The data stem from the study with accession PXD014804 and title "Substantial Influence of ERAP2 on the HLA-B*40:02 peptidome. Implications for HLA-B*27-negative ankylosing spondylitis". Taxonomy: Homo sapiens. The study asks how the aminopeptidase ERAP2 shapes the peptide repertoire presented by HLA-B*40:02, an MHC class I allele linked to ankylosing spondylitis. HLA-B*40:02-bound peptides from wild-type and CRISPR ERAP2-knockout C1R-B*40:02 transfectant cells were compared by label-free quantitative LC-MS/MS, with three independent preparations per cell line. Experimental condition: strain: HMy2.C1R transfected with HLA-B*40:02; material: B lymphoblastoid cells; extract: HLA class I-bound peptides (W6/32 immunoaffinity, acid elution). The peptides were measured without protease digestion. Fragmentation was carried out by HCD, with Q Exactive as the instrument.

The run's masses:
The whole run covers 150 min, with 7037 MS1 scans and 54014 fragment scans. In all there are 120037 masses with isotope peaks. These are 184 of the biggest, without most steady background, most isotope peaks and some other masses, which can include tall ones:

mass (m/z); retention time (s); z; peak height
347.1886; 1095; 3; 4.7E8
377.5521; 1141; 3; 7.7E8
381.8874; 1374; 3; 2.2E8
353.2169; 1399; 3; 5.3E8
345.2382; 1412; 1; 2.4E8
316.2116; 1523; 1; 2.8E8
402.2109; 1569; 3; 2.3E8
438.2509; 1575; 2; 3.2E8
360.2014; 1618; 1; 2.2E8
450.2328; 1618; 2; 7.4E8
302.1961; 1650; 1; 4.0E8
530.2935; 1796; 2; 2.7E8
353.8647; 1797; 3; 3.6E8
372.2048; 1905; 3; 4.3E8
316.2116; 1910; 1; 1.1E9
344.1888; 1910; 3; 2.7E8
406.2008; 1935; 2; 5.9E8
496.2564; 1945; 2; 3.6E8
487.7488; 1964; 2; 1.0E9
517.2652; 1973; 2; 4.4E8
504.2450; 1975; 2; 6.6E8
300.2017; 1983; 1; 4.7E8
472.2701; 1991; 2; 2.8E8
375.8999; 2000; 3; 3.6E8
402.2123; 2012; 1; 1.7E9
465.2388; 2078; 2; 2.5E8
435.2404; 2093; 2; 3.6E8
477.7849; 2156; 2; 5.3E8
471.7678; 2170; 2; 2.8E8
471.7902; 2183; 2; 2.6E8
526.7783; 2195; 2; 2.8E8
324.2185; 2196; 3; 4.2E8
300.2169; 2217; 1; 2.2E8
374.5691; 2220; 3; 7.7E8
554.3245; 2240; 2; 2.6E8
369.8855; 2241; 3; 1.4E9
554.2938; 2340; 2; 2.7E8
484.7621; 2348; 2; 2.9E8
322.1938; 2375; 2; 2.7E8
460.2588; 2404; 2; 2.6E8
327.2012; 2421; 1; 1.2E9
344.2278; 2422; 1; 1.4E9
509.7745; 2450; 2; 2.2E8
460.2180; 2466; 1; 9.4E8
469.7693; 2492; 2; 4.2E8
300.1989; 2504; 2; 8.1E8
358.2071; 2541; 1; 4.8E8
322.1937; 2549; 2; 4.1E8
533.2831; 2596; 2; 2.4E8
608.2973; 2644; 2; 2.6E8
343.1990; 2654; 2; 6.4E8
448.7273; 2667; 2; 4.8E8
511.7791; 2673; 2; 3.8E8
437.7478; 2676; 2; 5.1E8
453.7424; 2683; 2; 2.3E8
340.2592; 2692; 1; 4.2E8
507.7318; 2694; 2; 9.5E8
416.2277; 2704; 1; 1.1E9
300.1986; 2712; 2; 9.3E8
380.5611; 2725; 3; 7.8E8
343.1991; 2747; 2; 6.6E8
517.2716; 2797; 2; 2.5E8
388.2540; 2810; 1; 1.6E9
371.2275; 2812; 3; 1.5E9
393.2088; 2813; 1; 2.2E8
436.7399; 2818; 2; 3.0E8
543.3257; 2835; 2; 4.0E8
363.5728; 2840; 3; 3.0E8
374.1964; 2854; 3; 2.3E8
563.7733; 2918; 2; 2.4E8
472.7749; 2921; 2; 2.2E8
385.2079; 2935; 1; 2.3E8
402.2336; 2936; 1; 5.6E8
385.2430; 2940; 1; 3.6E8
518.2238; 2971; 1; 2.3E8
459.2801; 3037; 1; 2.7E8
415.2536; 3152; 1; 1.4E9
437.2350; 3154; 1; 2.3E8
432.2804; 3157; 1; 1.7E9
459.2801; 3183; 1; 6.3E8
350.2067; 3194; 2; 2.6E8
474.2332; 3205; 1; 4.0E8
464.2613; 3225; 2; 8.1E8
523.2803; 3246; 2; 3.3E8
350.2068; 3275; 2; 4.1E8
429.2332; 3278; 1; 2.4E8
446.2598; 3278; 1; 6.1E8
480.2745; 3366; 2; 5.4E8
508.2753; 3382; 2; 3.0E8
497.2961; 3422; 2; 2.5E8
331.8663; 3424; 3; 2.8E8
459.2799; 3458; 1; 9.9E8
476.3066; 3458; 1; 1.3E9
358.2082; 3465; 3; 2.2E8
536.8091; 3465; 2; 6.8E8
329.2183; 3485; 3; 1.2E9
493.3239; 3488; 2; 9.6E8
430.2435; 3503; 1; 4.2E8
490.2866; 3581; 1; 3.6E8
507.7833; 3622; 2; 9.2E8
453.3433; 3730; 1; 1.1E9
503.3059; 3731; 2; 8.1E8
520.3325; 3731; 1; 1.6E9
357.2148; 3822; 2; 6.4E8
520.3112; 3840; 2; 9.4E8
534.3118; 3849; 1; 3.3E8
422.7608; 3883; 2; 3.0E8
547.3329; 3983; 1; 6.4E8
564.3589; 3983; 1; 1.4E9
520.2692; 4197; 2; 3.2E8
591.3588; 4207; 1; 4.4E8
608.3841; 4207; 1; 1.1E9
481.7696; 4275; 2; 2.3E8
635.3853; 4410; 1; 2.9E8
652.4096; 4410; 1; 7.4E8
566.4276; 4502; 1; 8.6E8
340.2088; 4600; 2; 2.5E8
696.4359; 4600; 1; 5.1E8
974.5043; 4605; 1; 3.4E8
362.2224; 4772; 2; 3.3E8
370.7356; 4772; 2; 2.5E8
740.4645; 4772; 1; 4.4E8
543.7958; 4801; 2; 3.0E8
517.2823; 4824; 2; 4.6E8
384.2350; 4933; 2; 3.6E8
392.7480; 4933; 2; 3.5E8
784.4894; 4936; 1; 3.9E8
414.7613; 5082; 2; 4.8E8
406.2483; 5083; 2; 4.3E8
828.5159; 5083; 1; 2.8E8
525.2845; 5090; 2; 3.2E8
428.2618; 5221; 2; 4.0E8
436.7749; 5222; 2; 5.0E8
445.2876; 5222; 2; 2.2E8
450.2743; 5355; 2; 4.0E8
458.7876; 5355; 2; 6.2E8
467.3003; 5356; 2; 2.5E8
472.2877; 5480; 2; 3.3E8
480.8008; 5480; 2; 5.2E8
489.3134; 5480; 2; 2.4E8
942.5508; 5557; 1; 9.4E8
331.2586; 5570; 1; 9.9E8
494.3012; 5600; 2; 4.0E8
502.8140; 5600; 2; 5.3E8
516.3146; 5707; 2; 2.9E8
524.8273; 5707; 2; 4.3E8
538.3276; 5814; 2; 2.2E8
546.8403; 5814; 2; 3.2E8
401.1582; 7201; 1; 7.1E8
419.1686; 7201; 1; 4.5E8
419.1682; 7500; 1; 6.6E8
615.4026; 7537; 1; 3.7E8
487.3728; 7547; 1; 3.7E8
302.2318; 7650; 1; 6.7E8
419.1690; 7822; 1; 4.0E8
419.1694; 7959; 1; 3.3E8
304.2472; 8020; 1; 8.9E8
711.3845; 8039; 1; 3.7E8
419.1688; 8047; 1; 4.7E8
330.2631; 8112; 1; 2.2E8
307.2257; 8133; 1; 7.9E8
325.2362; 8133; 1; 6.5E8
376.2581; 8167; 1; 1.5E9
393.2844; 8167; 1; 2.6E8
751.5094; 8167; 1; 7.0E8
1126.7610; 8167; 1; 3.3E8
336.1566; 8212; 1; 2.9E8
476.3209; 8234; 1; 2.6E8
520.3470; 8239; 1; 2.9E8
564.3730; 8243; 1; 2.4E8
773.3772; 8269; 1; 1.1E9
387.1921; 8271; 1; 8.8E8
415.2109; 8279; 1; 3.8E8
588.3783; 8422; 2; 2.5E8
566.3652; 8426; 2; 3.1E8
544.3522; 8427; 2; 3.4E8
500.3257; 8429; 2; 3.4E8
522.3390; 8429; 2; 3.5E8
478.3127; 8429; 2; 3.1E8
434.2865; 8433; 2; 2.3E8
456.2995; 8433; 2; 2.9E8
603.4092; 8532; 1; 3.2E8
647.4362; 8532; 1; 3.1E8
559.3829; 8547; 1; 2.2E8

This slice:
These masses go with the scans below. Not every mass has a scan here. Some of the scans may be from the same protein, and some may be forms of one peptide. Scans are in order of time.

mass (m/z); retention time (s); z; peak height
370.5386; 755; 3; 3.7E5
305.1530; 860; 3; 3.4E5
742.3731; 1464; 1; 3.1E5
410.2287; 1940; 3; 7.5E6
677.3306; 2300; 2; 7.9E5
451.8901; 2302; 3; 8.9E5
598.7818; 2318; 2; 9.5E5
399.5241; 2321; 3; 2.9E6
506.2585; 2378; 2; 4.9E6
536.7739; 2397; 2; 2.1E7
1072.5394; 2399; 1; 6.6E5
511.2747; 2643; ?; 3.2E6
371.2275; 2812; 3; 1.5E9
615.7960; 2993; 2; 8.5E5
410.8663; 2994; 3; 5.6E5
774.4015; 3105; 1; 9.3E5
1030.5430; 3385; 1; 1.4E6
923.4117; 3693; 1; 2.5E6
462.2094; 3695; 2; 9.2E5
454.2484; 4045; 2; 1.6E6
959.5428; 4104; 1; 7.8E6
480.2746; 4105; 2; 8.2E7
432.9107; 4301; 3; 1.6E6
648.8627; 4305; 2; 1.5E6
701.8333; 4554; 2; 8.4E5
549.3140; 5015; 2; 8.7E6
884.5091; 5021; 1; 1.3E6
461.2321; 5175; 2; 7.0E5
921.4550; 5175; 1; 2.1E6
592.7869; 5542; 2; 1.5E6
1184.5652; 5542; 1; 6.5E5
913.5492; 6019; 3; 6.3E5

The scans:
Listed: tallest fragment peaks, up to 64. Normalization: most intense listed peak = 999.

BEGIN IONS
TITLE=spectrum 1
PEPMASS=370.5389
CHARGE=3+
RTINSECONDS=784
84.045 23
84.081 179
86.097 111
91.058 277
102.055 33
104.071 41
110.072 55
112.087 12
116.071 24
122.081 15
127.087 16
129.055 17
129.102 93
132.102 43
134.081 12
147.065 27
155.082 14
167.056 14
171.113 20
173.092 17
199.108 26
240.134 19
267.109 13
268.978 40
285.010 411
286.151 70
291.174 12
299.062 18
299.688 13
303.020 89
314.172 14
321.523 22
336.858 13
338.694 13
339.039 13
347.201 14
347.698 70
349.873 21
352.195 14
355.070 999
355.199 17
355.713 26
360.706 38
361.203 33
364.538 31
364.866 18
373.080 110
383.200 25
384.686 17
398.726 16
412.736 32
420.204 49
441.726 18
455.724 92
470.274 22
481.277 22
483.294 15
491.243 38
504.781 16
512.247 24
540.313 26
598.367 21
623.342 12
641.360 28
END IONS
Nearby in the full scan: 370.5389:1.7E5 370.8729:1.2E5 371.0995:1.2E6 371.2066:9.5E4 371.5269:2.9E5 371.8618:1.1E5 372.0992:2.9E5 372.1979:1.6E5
Sequence: REPEKRPPT
P(correct): 0.90
Close rivals: nothing close
Peak identities: 84.045 -> E-H2O immonium, 84.081 -> K-NH3 immonium, 102.055 -> y1-H2O, 112.087 -> R-NH3 immonium, 199.108 -> y2-H2O, 286.151 -> b2, 291.174 -> y5-NH3++, 299.688 -> y5++, 314.172 -> y3, 364.538 -> parent-H2O+++, 364.866 -> parent-NH3+++, 398.726 -> b6++, 412.736 -> y7++, 470.274 -> y4, 512.247 -> b4, 598.367 -> y5

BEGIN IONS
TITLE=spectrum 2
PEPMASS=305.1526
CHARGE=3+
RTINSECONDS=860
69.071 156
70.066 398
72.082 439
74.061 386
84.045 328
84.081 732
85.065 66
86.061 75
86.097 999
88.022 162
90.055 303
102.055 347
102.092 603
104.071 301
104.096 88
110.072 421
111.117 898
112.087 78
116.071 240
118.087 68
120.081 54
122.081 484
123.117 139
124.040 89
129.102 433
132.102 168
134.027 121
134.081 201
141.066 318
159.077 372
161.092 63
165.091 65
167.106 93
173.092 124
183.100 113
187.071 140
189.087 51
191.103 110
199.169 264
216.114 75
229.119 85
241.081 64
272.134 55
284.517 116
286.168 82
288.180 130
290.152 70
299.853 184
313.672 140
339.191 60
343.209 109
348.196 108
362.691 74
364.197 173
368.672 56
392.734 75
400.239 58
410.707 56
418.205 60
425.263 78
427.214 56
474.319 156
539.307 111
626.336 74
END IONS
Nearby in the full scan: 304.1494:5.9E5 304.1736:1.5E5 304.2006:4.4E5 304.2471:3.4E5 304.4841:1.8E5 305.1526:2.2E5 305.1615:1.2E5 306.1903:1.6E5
Sequence: GETSNHRL
P(correct): 0.90
Close rivals: nothing close
Peak identities: 74.061 -> T immonium, 84.045 -> E-H2O immonium, 86.097 -> L/I immonium, 102.055 -> E immonium, 110.072 -> H immonium, 112.087 -> R-NH3 immonium, 132.102 -> y1, 159.077 -> a2, 187.071 -> b2, 313.672 -> y5++, 364.197 -> y6++, 425.263 -> y3, 539.307 -> y4, 626.336 -> y5

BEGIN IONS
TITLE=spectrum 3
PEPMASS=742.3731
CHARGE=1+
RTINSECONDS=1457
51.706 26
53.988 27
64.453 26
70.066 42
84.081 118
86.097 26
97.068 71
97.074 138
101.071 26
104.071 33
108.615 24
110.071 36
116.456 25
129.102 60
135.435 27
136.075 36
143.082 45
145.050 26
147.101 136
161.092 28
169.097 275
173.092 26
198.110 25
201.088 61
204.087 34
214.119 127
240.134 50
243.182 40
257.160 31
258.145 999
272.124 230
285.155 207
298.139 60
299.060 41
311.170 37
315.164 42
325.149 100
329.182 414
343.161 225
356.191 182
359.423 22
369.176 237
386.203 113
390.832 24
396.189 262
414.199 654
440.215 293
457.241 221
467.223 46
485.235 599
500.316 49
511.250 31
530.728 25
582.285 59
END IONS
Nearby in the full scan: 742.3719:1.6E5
Sequence: AEAAAAPAA
P(correct): 0.99
Close rivals: nothing close
Peak identities: 70.066 -> P immonium, 143.082 -> y2-H2O, 161.092 -> y2, 169.097 -> internal AP, 173.092 -> a2, 201.088 -> b2, 214.119 -> internal AAA, 240.134 -> y3-H2O, 258.145 -> y3, 272.124 -> b3, 285.155 -> internal AAAA, 311.170 -> y4-H2O, 315.164 -> a4, 325.149 -> b4-H2O, 329.182 -> y4, 343.161 -> b4, 386.203 -> a5, 396.189 -> b5-H2O, 414.199 -> b5, 457.241 -> a6, 467.223 -> b6-H2O, 485.235 -> b6, 582.285 -> b7

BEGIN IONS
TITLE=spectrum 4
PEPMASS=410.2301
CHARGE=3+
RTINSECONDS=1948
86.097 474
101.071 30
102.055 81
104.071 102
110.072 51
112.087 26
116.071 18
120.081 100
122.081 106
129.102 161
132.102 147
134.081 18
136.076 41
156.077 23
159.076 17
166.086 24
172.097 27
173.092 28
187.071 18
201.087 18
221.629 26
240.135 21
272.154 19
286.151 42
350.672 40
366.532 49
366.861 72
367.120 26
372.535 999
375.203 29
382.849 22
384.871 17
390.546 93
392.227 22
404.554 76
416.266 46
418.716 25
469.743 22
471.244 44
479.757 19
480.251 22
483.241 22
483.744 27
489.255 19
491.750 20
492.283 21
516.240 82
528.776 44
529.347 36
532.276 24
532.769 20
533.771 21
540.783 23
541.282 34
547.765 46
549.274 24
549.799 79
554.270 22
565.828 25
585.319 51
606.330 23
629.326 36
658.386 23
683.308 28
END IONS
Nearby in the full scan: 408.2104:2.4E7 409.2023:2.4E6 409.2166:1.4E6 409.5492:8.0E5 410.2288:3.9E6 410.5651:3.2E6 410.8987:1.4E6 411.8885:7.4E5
Sequence: REREELQRL
P(correct): 0.99
Close rivals: nothing close
Peak identities: 86.097 -> L/I immonium, 101.071 -> Q immonium, 102.055 -> E immonium, 112.087 -> R-NH3 immonium, 132.102 -> y1, 221.629 -> b3++, 286.151 -> b2, 350.672 -> b5++, 404.554 -> parent-NH3+++, 416.266 -> y3, 471.244 -> b7++, 529.347 -> y4, 540.783 -> b8-NH3++, 554.270 -> b4-NH3, 658.386 -> y5, 683.308 -> b5-NH3

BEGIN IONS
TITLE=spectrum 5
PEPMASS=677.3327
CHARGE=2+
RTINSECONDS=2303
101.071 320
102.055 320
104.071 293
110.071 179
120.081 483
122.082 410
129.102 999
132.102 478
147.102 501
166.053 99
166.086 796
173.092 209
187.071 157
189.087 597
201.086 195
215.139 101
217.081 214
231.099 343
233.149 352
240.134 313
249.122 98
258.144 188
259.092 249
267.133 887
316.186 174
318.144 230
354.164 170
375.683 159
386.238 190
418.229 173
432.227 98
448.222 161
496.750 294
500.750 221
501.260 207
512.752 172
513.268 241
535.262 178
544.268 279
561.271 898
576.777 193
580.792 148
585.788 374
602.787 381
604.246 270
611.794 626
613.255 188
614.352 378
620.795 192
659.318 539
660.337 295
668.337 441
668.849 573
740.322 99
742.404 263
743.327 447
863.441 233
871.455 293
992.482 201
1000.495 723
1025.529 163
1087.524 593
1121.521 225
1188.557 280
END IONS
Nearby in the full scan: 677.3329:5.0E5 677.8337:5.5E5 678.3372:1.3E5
Sequence: KEKDIQEESTF
P(correct): 0.99
Close rivals: nothing close
Peak identities: 101.071 -> Q immonium, 102.055 -> E immonium, 120.081 -> F immonium, 166.086 -> y1, 240.134 -> b2-H2O, 249.122 -> y2-H2O, 258.144 -> b2, 267.133 -> y2, 354.164 -> y3, 386.238 -> b3, 500.750 -> b8++, 501.260 -> b4, 535.262 -> b9-H2O++, 544.268 -> b9++, 585.788 -> b10-H2O++, 614.352 -> b5, 668.337 -> parent-H2O++, 740.322 -> y6, 742.404 -> b6, 871.455 -> b7, 1000.495 -> b8, 1087.524 -> b9, 1188.557 -> b10

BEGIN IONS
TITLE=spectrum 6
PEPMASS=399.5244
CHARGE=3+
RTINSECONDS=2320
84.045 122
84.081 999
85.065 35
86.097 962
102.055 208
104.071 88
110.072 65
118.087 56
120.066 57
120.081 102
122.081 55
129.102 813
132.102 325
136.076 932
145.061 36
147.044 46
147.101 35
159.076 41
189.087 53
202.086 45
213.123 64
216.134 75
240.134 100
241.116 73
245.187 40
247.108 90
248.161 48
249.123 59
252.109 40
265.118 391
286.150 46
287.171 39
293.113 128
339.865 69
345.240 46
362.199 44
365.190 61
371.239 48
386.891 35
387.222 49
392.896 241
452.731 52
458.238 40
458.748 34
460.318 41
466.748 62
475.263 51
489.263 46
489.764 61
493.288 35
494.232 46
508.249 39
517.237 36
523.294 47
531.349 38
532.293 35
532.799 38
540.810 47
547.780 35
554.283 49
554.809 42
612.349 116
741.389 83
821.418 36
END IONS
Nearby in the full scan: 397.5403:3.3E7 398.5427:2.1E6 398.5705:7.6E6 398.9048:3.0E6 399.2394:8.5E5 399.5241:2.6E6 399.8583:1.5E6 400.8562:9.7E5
Sequence: YEYEGGHIKT
P(correct): 0.99
Close rivals: nothing close
Peak identities: 84.045 -> E-H2O immonium, 84.081 -> K-NH3 immonium, 86.097 -> L/I immonium, 102.055 -> y1-H2O, 110.072 -> H immonium, 120.066 -> y1, 136.076 -> Y immonium, 248.161 -> y2, 252.109 -> internal GGH, 265.118 -> a2, 293.113 -> b2, 452.731 -> y8++, 508.249 -> y9-H2O++, 612.349 -> y6, 741.389 -> y7

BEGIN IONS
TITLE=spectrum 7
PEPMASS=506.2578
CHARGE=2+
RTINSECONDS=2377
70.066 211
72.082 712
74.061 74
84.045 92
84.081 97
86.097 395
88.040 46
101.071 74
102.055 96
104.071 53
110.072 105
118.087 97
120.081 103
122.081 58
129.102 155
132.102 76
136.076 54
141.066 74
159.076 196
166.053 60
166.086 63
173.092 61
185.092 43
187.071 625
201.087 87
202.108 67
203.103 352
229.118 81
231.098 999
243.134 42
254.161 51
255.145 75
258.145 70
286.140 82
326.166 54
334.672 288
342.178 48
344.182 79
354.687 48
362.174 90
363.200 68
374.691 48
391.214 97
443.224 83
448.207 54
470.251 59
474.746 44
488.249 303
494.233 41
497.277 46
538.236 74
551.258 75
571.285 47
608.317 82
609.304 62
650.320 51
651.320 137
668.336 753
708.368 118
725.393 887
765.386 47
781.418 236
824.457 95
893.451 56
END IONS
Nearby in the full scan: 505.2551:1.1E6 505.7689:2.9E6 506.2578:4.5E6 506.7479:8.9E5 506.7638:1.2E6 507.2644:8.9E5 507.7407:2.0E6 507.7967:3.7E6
Sequence: TELPQTSHV
P(correct): 0.99
Close rivals: nothing close
Peak identities: 70.066 -> P immonium, 72.082 -> V immonium, 74.061 -> a1, 84.045 -> E-H2O immonium, 86.097 -> L/I immonium, 101.071 -> Q immonium, 102.055 -> E immonium, 110.072 -> H immonium, 118.087 -> y1, 203.103 -> a2, 231.098 -> b2, 243.134 -> internal EL, 255.145 -> y2, 334.672 -> y6++, 342.178 -> y3, 344.182 -> b3, 391.214 -> y7++, 443.224 -> y4, 551.258 -> internal PQTSH, 571.285 -> y5, 650.320 -> y6-H2O, 668.336 -> y6, 781.418 -> y7
Further peaks fit a co-eluting peptide: GEVPRPEQV (2+, m/z 505.77): 187.071 -> b2, 286.140 -> b3, 725.393 -> y6, 765.386 -> b7, 824.457 -> y7, 893.451 -> b8

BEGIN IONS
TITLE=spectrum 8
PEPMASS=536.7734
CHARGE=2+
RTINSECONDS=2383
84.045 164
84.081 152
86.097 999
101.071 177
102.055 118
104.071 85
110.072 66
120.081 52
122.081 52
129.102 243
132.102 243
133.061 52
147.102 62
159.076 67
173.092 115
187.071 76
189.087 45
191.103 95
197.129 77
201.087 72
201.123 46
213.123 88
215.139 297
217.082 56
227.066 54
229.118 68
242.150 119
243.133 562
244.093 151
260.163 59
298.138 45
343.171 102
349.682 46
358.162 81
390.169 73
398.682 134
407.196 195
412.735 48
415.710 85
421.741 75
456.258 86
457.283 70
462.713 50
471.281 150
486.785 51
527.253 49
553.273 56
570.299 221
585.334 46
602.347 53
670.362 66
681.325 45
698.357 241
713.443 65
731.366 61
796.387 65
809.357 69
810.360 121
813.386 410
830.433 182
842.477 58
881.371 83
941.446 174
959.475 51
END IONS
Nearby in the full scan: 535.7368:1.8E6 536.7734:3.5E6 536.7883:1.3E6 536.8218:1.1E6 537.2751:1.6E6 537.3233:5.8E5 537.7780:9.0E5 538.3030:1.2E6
Sequence: GERLNQDQL
P(correct): 0.99
Close rivals: nothing close
Peak identities: 84.045 -> E-H2O immonium, 86.097 -> L/I immonium, 101.071 -> Q immonium, 102.055 -> E immonium, 132.102 -> y1, 159.076 -> a2, 187.071 -> b2, 242.150 -> y2-H2O, 243.133 -> y2-NH3, 244.093 -> internal QD, 260.163 -> y2, 343.171 -> b3, 349.682 -> b6++, 358.162 -> y3-NH3, 398.682 -> b7-NH3++, 407.196 -> b7++, 456.258 -> b4, 462.713 -> b8-NH3++, 553.273 -> b5-NH3, 570.299 -> b5, 670.362 -> a6, 681.325 -> b6-NH3, 698.357 -> b6, 813.386 -> b7, 941.446 -> b8

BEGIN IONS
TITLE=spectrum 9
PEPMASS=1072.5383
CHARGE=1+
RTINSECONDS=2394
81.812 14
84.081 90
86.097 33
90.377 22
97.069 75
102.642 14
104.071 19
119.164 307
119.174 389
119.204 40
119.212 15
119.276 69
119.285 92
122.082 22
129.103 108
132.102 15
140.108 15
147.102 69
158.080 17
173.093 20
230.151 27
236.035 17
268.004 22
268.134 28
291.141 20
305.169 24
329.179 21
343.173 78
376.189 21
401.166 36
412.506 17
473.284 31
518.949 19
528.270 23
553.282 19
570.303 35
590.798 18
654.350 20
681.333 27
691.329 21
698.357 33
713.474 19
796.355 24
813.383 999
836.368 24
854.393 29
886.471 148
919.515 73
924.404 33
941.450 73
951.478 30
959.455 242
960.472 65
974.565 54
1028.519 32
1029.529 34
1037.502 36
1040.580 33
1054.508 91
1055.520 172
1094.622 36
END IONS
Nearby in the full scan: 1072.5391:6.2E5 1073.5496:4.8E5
The same neutral mass as scan 8, in a different charge state and at about the same time. Shared peaks include scan 8's b3, b5, b6, b7, b8 and y1.
Sequence: GERLNQDQL
P(correct): 0.99
Close rivals: nothing close
Peak identities: 86.097 -> L/I immonium, 132.102 -> y1, 343.173 -> b3, 553.282 -> b5-NH3, 570.303 -> b5, 681.333 -> b6-NH3, 698.357 -> b6, 796.355 -> b7-NH3, 813.383 -> b7, 886.471 -> y7, 924.404 -> b8-NH3, 941.450 -> b8, 1054.508 -> parent-H2O, 1055.520 -> parent-NH3

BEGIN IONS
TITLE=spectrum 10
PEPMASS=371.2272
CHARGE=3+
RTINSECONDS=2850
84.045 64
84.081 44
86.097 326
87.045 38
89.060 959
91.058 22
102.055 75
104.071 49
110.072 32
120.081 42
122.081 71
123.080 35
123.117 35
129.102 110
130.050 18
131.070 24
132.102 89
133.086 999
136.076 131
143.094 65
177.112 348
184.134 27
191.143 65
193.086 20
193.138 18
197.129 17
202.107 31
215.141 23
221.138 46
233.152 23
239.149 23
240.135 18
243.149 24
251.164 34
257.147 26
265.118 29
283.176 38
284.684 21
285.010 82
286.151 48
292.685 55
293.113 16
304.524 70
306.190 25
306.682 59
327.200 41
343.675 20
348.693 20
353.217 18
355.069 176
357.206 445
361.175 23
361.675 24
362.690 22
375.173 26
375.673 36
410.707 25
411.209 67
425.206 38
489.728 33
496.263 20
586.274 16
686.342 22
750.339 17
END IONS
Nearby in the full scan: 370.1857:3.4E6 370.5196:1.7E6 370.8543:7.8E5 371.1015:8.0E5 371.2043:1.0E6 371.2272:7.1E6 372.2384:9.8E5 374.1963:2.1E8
Sequence: no confident match

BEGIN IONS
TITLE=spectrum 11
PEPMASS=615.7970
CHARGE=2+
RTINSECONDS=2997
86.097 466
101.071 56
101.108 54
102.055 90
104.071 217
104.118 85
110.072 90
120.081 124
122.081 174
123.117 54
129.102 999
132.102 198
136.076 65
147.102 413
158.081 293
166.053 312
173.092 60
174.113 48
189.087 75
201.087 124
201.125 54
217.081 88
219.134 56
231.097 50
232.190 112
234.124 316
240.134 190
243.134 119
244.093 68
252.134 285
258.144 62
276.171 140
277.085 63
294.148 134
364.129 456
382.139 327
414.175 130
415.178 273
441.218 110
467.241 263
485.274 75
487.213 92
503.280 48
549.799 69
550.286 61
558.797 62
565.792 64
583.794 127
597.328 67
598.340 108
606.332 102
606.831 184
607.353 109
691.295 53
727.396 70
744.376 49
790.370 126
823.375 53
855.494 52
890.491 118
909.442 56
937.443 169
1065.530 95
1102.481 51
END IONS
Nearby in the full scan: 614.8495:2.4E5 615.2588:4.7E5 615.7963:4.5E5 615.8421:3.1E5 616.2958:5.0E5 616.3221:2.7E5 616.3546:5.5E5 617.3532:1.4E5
Sequence: KENDGFVFKM(ox)
P(correct): 0.99
Close rivals: nothing close
Peak identities: 101.108 -> a1, 102.055 -> E immonium, 120.081 -> F immonium, 166.053 -> y1, 240.134 -> b2-H2O, 258.144 -> b2, 294.148 -> y2, 441.218 -> y3, 487.213 -> b4, 583.794 -> parent-CH4SO++, 691.295 -> b6, 744.376 -> y6, 790.370 -> b7, 909.442 -> a8, 937.443 -> b8, 1065.530 -> b9, 1102.481 -> y9

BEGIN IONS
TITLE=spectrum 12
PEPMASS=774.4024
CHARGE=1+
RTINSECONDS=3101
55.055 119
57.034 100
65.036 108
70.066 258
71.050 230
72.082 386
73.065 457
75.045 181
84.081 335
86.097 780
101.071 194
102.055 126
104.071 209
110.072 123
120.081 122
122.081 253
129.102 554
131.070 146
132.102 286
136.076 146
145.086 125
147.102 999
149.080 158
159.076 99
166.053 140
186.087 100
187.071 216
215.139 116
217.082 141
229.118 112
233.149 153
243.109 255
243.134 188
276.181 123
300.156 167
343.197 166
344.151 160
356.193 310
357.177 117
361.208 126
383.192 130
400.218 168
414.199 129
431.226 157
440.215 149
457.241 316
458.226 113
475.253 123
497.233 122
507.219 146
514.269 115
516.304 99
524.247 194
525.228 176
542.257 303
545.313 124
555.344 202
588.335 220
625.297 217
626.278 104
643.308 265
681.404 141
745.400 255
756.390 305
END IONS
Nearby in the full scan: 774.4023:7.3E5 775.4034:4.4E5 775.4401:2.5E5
Sequence: GELGGQTL
P(correct): 0.70
Close rivals: GEINQTL (prob. 0.25)
More than one sequence is compatible with the scan.
Peak identities for the first candidate: 86.097 -> L/I immonium, 101.071 -> Q immonium, 102.055 -> E immonium, 132.102 -> y1, 159.076 -> a2, 187.071 -> b2, 215.139 -> y2-H2O, 233.149 -> y2, 243.109 -> internal GGQ, 300.156 -> b3, 343.197 -> y3-H2O, 356.193 -> internal LGGQ, 357.177 -> b4, 361.208 -> y3, 400.218 -> y4-H2O, 414.199 -> b5, 457.241 -> y5-H2O, 458.226 -> y5-NH3, 475.253 -> y5, 524.247 -> b6-H2O, 525.228 -> b6-NH3, 542.257 -> b6, 588.335 -> y6, 625.297 -> b7-H2O, 626.278 -> b7-NH3, 643.308 -> b7, 756.390 -> parent-H2O

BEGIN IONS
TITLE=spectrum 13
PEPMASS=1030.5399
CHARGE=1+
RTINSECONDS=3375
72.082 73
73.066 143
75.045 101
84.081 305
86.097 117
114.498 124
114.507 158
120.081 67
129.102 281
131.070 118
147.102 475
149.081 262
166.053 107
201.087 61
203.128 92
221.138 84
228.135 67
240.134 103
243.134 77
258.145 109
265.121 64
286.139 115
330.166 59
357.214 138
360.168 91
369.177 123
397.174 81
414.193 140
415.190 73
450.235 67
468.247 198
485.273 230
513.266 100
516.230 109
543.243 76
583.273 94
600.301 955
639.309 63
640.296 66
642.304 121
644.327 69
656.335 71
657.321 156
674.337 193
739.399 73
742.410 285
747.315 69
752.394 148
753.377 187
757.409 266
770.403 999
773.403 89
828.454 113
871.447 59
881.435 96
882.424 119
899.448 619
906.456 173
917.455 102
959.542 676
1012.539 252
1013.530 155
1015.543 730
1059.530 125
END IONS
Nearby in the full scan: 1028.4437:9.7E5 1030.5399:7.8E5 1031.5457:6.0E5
Sequence: KEVQDGIEL
P(correct): 0.99
Close rivals: nothing close
Peak identities: 72.082 -> V immonium, 84.081 -> K-NH3 immonium, 86.097 -> L/I immonium, 228.135 -> internal VQ, 243.134 -> y2-H2O, 258.145 -> b2, 286.139 -> internal DGI, 357.214 -> b3, 468.247 -> b4-NH3, 485.273 -> b4, 583.273 -> b5-NH3, 600.301 -> b5, 639.309 -> b6-H2O, 640.296 -> b6-NH3, 657.321 -> b6, 674.337 -> y6, 742.410 -> a7, 752.394 -> b7-H2O, 753.377 -> b7-NH3, 770.403 -> b7, 773.403 -> y7, 881.435 -> b8-H2O, 882.424 -> b8-NH3, 899.448 -> b8, 1012.539 -> parent-H2O

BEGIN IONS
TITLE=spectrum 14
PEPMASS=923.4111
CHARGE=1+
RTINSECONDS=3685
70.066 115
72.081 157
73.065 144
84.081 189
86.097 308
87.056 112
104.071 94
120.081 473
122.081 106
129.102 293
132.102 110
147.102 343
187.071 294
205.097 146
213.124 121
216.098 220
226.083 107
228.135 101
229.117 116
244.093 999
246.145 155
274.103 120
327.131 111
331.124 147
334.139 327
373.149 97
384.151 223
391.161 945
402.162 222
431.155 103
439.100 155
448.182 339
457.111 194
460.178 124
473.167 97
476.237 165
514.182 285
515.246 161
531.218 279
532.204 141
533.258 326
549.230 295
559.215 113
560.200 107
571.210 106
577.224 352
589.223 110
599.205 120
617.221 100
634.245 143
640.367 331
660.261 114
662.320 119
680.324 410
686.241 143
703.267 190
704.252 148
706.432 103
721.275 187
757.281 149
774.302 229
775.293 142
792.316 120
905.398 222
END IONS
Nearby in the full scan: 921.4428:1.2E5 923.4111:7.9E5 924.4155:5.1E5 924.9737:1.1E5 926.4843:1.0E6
Sequence: NEFGEGSAL
P(correct): 0.99
Close rivals: nothing close
Peak identities: 86.097 -> L/I immonium, 87.056 -> a1, 120.081 -> F immonium, 132.102 -> y1, 187.071 -> internal GE, 205.097 -> internal FG, 216.098 -> a2, 244.093 -> b2, 274.103 -> internal EGS, 331.124 -> internal GEGS, 334.139 -> internal EFG, 391.161 -> b3, 431.155 -> b4-NH3, 448.182 -> b4, 476.237 -> y5, 515.246 -> y6-H2O, 533.258 -> y6, 549.230 -> a5, 559.215 -> b5-H2O, 560.200 -> b5-NH3, 577.224 -> b5, 617.221 -> b6-NH3, 634.245 -> b6, 662.320 -> y7-H2O, 680.324 -> y7, 703.267 -> b7-H2O, 704.252 -> b7-NH3, 721.275 -> b7, 774.302 -> b8-H2O, 775.293 -> b8-NH3, 792.316 -> b8, 905.398 -> parent-H2O

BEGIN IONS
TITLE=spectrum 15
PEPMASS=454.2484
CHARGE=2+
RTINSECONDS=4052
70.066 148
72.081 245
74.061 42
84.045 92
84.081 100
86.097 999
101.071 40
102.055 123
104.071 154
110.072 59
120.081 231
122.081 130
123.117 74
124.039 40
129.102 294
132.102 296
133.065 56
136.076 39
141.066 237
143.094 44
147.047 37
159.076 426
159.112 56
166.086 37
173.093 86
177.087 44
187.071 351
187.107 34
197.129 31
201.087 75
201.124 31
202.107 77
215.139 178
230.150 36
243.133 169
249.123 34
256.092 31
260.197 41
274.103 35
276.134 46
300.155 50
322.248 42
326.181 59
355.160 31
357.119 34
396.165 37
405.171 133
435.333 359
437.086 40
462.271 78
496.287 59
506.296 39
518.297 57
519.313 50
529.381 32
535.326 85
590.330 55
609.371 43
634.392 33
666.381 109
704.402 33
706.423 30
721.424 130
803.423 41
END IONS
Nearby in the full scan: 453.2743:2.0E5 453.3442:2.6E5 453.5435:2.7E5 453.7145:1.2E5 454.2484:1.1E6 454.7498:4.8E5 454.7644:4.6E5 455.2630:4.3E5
Sequence: GESVKFQL
P(correct): 0.99
Close rivals: nothing close
Peak identities: 72.081 -> V immonium, 84.045 -> E-H2O immonium, 84.081 -> K-NH3 immonium, 86.097 -> L/I immonium, 101.071 -> Q immonium, 102.055 -> E immonium, 120.081 -> F immonium, 132.102 -> y1, 159.076 -> a2, 159.112 -> internal SV-CO, 187.071 -> b2, 187.107 -> internal SV, 243.133 -> y2-NH3, 256.092 -> b3-H2O, 274.103 -> b3, 276.134 -> internal FQ, 355.160 -> b4-H2O, 462.271 -> internal SVKF, 518.297 -> y4-NH3, 535.326 -> y4, 634.392 -> y5, 704.402 -> y6-NH3, 721.424 -> y6

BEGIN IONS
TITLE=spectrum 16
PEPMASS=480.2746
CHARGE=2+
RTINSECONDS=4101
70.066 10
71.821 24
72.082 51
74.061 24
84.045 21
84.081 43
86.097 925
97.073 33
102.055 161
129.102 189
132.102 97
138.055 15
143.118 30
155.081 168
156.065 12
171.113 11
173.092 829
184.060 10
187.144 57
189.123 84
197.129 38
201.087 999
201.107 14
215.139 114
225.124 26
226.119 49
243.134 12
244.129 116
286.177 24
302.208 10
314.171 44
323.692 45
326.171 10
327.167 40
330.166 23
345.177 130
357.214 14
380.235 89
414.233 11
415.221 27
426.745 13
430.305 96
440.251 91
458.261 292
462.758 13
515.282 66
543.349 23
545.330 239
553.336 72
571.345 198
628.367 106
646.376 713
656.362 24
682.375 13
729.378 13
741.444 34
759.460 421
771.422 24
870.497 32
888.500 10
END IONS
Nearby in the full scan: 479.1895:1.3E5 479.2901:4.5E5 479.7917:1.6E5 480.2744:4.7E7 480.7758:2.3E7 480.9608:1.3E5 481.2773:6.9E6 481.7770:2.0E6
Sequence: AEITDKLGL
P(correct): 0.99
Close rivals: nothing close
Peak identities: 74.061 -> T immonium, 84.045 -> E-H2O immonium, 84.081 -> K-NH3 immonium, 86.097 -> L/I immonium, 102.055 -> E immonium, 132.102 -> y1, 171.113 -> y2-H2O, 173.092 -> a2, 187.144 -> internal IT-CO, 189.123 -> y2, 197.129 -> internal IT-H2O, 201.087 -> b2, 215.139 -> internal IT, 225.124 -> internal EI-H2O, 243.134 -> internal EI, 244.129 -> internal DK, 286.177 -> a3, 302.208 -> y3, 314.171 -> b3, 323.692 -> y6++, 327.167 -> internal TDK-H2O, 330.166 -> internal ITD, 345.177 -> internal TDK, 357.214 -> internal DKL, 380.235 -> y7++, 414.233 -> internal DKLG, 415.221 -> b4, 430.305 -> y4, 458.261 -> internal ITDK, 545.330 -> y5, 628.367 -> y6-H2O, 646.376 -> y6, 741.444 -> y7-H2O, 759.460 -> y7, 771.422 -> b7, 870.497 -> y8-H2O, 888.500 -> y8

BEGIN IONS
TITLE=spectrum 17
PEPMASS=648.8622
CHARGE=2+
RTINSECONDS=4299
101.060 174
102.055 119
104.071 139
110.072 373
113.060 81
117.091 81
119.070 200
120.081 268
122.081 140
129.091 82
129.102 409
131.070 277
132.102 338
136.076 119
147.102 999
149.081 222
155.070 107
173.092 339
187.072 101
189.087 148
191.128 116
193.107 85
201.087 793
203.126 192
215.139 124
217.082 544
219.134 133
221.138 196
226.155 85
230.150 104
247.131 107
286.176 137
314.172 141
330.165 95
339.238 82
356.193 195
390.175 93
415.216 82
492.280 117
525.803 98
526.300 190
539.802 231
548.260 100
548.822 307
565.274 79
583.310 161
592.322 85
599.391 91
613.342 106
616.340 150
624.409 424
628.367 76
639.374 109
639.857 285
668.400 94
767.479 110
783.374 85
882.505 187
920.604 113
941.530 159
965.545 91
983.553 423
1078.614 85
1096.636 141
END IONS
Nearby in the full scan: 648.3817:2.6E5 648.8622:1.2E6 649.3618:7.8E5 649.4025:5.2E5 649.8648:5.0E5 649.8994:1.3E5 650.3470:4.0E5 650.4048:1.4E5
Compared with scan 16, the neutral mass is about 337.18 Da heavier. The peaks in common include scan 16's b2, b3, b4 and y1. Moved by the same mass, divided by the ion's charge: scan 16's y2 to 526.300 (y5 here), y4 to 767.479 (y7 here), y5 to 882.505 (y8 here), y6 to 983.553 (y9 here), y6++ to 492.280 (y9++ here).
Sequence: AEITDKLGLHSL
P(correct): 0.99
Close rivals: nothing close
Peak identities: 102.055 -> E immonium, 110.072 -> H immonium, 132.102 -> y1, 173.092 -> a2, 189.087 -> internal TD-CO, 201.087 -> b2, 215.139 -> internal IT, 217.082 -> internal TD, 219.134 -> y2, 286.176 -> a3, 314.172 -> b3, 330.165 -> internal ITD, 356.193 -> y3, 415.216 -> b4, 492.280 -> y9++, 526.300 -> y5, 539.802 -> b10++, 548.822 -> y10++, 583.310 -> b11++, 613.342 -> y11++, 639.857 -> parent-H2O++, 767.479 -> y7, 882.505 -> y8, 941.530 -> b9, 965.545 -> y9-H2O, 983.553 -> y9, 1096.636 -> y10

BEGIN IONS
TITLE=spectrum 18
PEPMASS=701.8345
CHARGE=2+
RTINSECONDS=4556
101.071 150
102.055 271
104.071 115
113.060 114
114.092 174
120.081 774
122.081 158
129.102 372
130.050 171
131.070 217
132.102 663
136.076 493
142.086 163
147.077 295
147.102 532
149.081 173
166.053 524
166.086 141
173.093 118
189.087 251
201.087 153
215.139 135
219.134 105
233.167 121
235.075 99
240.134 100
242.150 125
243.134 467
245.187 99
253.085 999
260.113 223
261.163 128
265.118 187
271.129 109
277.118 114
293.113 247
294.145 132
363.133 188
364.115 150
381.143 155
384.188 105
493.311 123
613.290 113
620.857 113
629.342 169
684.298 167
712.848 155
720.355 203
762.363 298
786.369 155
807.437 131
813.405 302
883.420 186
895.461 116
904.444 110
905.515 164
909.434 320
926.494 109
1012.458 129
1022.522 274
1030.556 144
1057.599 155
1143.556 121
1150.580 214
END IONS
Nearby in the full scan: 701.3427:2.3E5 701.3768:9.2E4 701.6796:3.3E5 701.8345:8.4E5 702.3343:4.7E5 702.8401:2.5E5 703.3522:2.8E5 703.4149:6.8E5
Sequence: KEFEEVFLQSM(ox)
P(correct): 0.99
Close rivals: nothing close
Peak identities: 101.071 -> Q immonium, 102.055 -> E immonium, 120.081 -> F immonium, 166.053 -> y1, 189.087 -> y2-CH4SO, 235.075 -> y2-H2O, 240.134 -> b2-H2O, 253.085 -> y2, 363.133 -> y3-H2O, 364.115 -> y3-NH3, 381.143 -> y3, 762.363 -> b6, 909.434 -> b7, 1022.522 -> b8, 1150.580 -> b9

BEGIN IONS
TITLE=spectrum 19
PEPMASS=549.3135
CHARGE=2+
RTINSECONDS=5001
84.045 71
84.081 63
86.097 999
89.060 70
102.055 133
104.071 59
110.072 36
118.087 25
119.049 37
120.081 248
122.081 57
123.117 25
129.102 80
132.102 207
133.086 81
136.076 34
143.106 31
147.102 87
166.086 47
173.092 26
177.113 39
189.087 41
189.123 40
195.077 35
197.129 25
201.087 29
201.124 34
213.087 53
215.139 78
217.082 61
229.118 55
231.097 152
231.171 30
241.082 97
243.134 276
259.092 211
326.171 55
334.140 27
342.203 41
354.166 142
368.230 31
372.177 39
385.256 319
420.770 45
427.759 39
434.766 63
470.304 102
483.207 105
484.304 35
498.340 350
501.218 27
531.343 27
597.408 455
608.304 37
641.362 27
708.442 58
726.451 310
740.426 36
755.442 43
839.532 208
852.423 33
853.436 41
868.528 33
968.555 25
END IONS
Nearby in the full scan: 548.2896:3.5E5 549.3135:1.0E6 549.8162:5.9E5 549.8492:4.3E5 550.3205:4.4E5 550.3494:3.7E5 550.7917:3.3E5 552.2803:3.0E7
Sequence: EELEVLPRL
P(correct): 0.99
Close rivals: nothing close
Peak identities: 84.045 -> E-H2O immonium, 86.097 -> L/I immonium, 102.055 -> a1, 132.102 -> y1, 201.124 -> internal EV-CO, 215.139 -> internal EL-CO, 229.118 -> internal EV, 231.097 -> a2, 241.082 -> b2-H2O, 243.134 -> internal EL, 259.092 -> b2, 342.203 -> internal LEV, 354.166 -> b3-H2O, 368.230 -> y3-NH3, 372.177 -> b3, 385.256 -> y3, 483.207 -> b4-H2O, 498.340 -> y4, 501.218 -> b4, 597.408 -> y5, 708.442 -> y6-H2O, 726.451 -> y6, 839.532 -> y7

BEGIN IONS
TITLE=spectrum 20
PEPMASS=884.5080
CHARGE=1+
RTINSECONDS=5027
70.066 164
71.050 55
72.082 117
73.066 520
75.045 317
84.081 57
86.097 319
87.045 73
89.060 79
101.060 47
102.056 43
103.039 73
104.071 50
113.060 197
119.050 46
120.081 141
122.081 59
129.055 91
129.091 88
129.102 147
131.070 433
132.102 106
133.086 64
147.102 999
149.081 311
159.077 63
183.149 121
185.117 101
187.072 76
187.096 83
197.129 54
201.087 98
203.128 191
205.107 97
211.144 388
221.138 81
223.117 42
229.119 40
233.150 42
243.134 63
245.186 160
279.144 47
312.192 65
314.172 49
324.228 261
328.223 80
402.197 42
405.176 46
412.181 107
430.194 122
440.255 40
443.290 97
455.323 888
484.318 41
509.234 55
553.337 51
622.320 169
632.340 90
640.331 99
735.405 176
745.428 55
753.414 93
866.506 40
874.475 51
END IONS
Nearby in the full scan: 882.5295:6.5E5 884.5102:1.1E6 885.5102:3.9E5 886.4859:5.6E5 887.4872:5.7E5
Sequence: AEQTPILL
P(correct): 0.95
Close rivals: nothing close
Peak identities: 70.066 -> P immonium, 86.097 -> L/I immonium, 102.056 -> E immonium, 132.102 -> y1, 201.087 -> b2, 245.186 -> y2, 312.192 -> internal TPI, 324.228 -> internal PIL, 402.197 -> a4, 412.181 -> b4-H2O, 430.194 -> b4, 455.323 -> y4, 509.234 -> b5-H2O, 622.320 -> b6-H2O, 640.331 -> b6, 735.405 -> b7-H2O, 753.414 -> b7, 866.506 -> parent-H2O

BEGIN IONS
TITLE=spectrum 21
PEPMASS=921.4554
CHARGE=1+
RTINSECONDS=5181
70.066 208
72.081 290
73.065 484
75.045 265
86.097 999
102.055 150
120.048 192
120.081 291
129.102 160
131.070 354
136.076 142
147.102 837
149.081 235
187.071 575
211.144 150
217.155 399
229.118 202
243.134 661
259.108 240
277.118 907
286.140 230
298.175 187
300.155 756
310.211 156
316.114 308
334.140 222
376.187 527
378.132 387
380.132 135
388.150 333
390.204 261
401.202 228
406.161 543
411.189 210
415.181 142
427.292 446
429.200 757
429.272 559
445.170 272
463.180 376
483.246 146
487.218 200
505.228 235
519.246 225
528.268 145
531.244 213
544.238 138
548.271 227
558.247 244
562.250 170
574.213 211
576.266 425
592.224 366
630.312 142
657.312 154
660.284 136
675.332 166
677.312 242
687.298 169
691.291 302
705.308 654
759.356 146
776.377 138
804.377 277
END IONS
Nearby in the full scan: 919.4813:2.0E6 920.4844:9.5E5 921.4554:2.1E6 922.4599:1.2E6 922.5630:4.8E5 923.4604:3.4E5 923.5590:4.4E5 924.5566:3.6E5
Sequence: GEIEFEVV
P(correct): 0.99
Close rivals: nothing close
Peak identities: 72.081 -> V immonium, 86.097 -> L/I immonium, 102.055 -> E immonium, 120.081 -> F immonium, 187.071 -> b2, 217.155 -> y2, 300.155 -> b3, 376.187 -> internal FEV, 388.150 -> internal EFE-H2O, 390.204 -> internal IEF, 401.202 -> a4, 406.161 -> internal EFE, 411.189 -> b4-H2O, 429.200 -> b4, 505.228 -> internal EFEV, 519.246 -> internal EIEF, 548.271 -> a5, 576.266 -> b5, 677.312 -> a6, 687.298 -> b6-H2O, 705.308 -> b6, 776.377 -> a7, 804.377 -> b7

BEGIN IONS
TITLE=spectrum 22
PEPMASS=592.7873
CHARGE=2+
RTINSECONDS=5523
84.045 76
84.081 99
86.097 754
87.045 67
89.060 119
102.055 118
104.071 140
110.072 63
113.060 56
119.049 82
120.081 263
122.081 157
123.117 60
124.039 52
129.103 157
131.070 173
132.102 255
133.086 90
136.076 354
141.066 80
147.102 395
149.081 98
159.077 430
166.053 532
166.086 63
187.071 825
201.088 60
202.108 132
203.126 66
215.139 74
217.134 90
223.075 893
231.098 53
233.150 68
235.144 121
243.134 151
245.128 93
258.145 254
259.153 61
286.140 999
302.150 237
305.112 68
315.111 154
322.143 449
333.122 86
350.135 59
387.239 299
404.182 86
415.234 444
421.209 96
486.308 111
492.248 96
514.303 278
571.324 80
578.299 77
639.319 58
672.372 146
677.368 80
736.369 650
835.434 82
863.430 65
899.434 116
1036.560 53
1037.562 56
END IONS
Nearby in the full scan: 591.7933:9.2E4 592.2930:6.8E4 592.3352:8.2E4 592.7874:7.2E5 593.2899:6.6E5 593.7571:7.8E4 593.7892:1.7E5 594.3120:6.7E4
Sequence: GEVYPFGIVGM(ox)
P(correct): 0.99
Close rivals: nothing close
Peak identities: 84.045 -> E-H2O immonium, 86.097 -> L/I immonium, 102.055 -> E immonium, 120.081 -> F immonium, 136.076 -> Y immonium, 159.077 -> a2, 166.053 -> y1, 187.071 -> b2, 217.134 -> internal PF-CO, 223.075 -> y2, 245.128 -> internal PF, 258.145 -> a3, 286.140 -> b3, 302.150 -> internal PFG, 322.143 -> y3, 415.234 -> internal PFGI, 492.248 -> y5, 514.303 -> internal PFGIV, 571.324 -> internal PFGIVG, 639.319 -> y6, 672.372 -> y7-CH4SO, 736.369 -> y7, 835.434 -> a8, 863.430 -> b8, 899.434 -> y8

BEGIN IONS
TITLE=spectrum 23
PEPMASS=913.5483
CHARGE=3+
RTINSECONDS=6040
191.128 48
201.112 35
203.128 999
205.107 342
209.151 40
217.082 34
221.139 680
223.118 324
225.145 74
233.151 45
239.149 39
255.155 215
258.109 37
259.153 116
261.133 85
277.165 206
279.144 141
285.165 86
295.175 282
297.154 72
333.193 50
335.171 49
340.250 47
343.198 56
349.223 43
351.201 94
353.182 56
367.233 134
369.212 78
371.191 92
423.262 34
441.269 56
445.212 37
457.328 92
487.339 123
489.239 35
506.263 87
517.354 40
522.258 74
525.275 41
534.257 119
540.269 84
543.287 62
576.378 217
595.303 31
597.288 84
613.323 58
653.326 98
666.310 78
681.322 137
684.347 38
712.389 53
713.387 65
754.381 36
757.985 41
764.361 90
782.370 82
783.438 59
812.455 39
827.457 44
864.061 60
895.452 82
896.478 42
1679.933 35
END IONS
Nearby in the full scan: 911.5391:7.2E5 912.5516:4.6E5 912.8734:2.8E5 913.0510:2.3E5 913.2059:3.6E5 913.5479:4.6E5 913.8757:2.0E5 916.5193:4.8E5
Sequence: no peptide assigned

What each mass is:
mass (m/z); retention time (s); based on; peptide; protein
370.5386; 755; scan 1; REPEKRPPT; RPN2
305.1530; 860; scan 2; GETSNHRL; KRI1
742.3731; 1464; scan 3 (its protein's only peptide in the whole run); AEAAAAPAA; ATP5F1D (rests on one peptide)
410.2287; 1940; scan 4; REREELQRL; KRI1
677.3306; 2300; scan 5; KEKDIQEESTF; LRPPRC
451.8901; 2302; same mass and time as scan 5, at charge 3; KEKDIQEESTF; LRPPRC
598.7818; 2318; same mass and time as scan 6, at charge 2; YEYEGGHIKT; CDC25B
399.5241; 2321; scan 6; YEYEGGHIKT; CDC25B
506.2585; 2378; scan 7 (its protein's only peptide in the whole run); TELPQTSHV; DONSON (rests on one peptide)
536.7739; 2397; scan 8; GERLNQDQL; CAPRIN1
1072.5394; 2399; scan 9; GERLNQDQL; CAPRIN1
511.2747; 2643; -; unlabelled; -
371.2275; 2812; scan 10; unlabelled; -
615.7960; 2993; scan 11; KENDGFVFKM(ox); CDC25B
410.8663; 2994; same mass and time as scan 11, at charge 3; KENDGFVFKM(ox); CDC25B
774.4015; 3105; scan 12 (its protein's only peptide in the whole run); GELGGQTL (uncertain); TUBGCP2, if the peptide is right (rests on one peptide)
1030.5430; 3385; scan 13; KEVQDGIEL; CSDE1
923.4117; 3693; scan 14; NEFGEGSAL; ZNG1A (or a close relative)
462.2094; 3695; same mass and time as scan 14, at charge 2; NEFGEGSAL; ZNG1A (or a close relative)
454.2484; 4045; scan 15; GESVKFQL; CSDE1
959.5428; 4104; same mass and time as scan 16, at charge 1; AEITDKLGL; ARF1 (or a close relative)
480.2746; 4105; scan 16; AEITDKLGL; ARF1 (or a close relative)
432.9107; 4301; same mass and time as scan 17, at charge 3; AEITDKLGLHSL; ARF1 (or a close relative)
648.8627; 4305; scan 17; AEITDKLGLHSL; ARF1 (or a close relative)
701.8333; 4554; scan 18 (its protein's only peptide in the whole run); KEFEEVFLQSM(ox); ZNF267 (rests on one peptide)
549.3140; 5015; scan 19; EELEVLPRL; TRIM11
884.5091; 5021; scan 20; AEQTPILL; LRPPRC
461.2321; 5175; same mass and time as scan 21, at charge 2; GEIEFEVV; GOPC
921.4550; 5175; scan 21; GEIEFEVV; GOPC
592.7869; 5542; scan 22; GEVYPFGIVGM(ox); CSDE1
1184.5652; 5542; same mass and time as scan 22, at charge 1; GEVYPFGIVGM(ox); CSDE1
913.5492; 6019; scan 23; unlabelled; -

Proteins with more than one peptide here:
- Scans 2 and 4: 2 peptides of Protein KRI1 homolog (KRI1, Q8N9T8). These scans cover residues 24-32 and 138-145 of its 703 residues.
- Scans 5 and 20: 2 peptides of Leucine-rich PPR motif-containing protein, mitochondrial (LRPPRC, P42704). These scans cover residues 64-74 and 1281-1288 of its 1394 residues.
- Scans 6 and 11: 2 peptides of M-phase inducer phosphatase 2 (CDC25B, P30305). These scans cover residues 192-201 and 444-453 of its 580 residues.
- Scans 13, 15 and 22: 3 peptides of Cold shock domain-containing protein E1 (CSDE1, O75534). These scans cover residues 629-639, 649-656 and 703-711 of its 798 residues.
- Scans 16 and 17: 2 peptides of ADP-ribosylation factor 1 (ARF1, P84077). These scans cover residues 137-148 of its 181 residues. Each could also come from a close relative.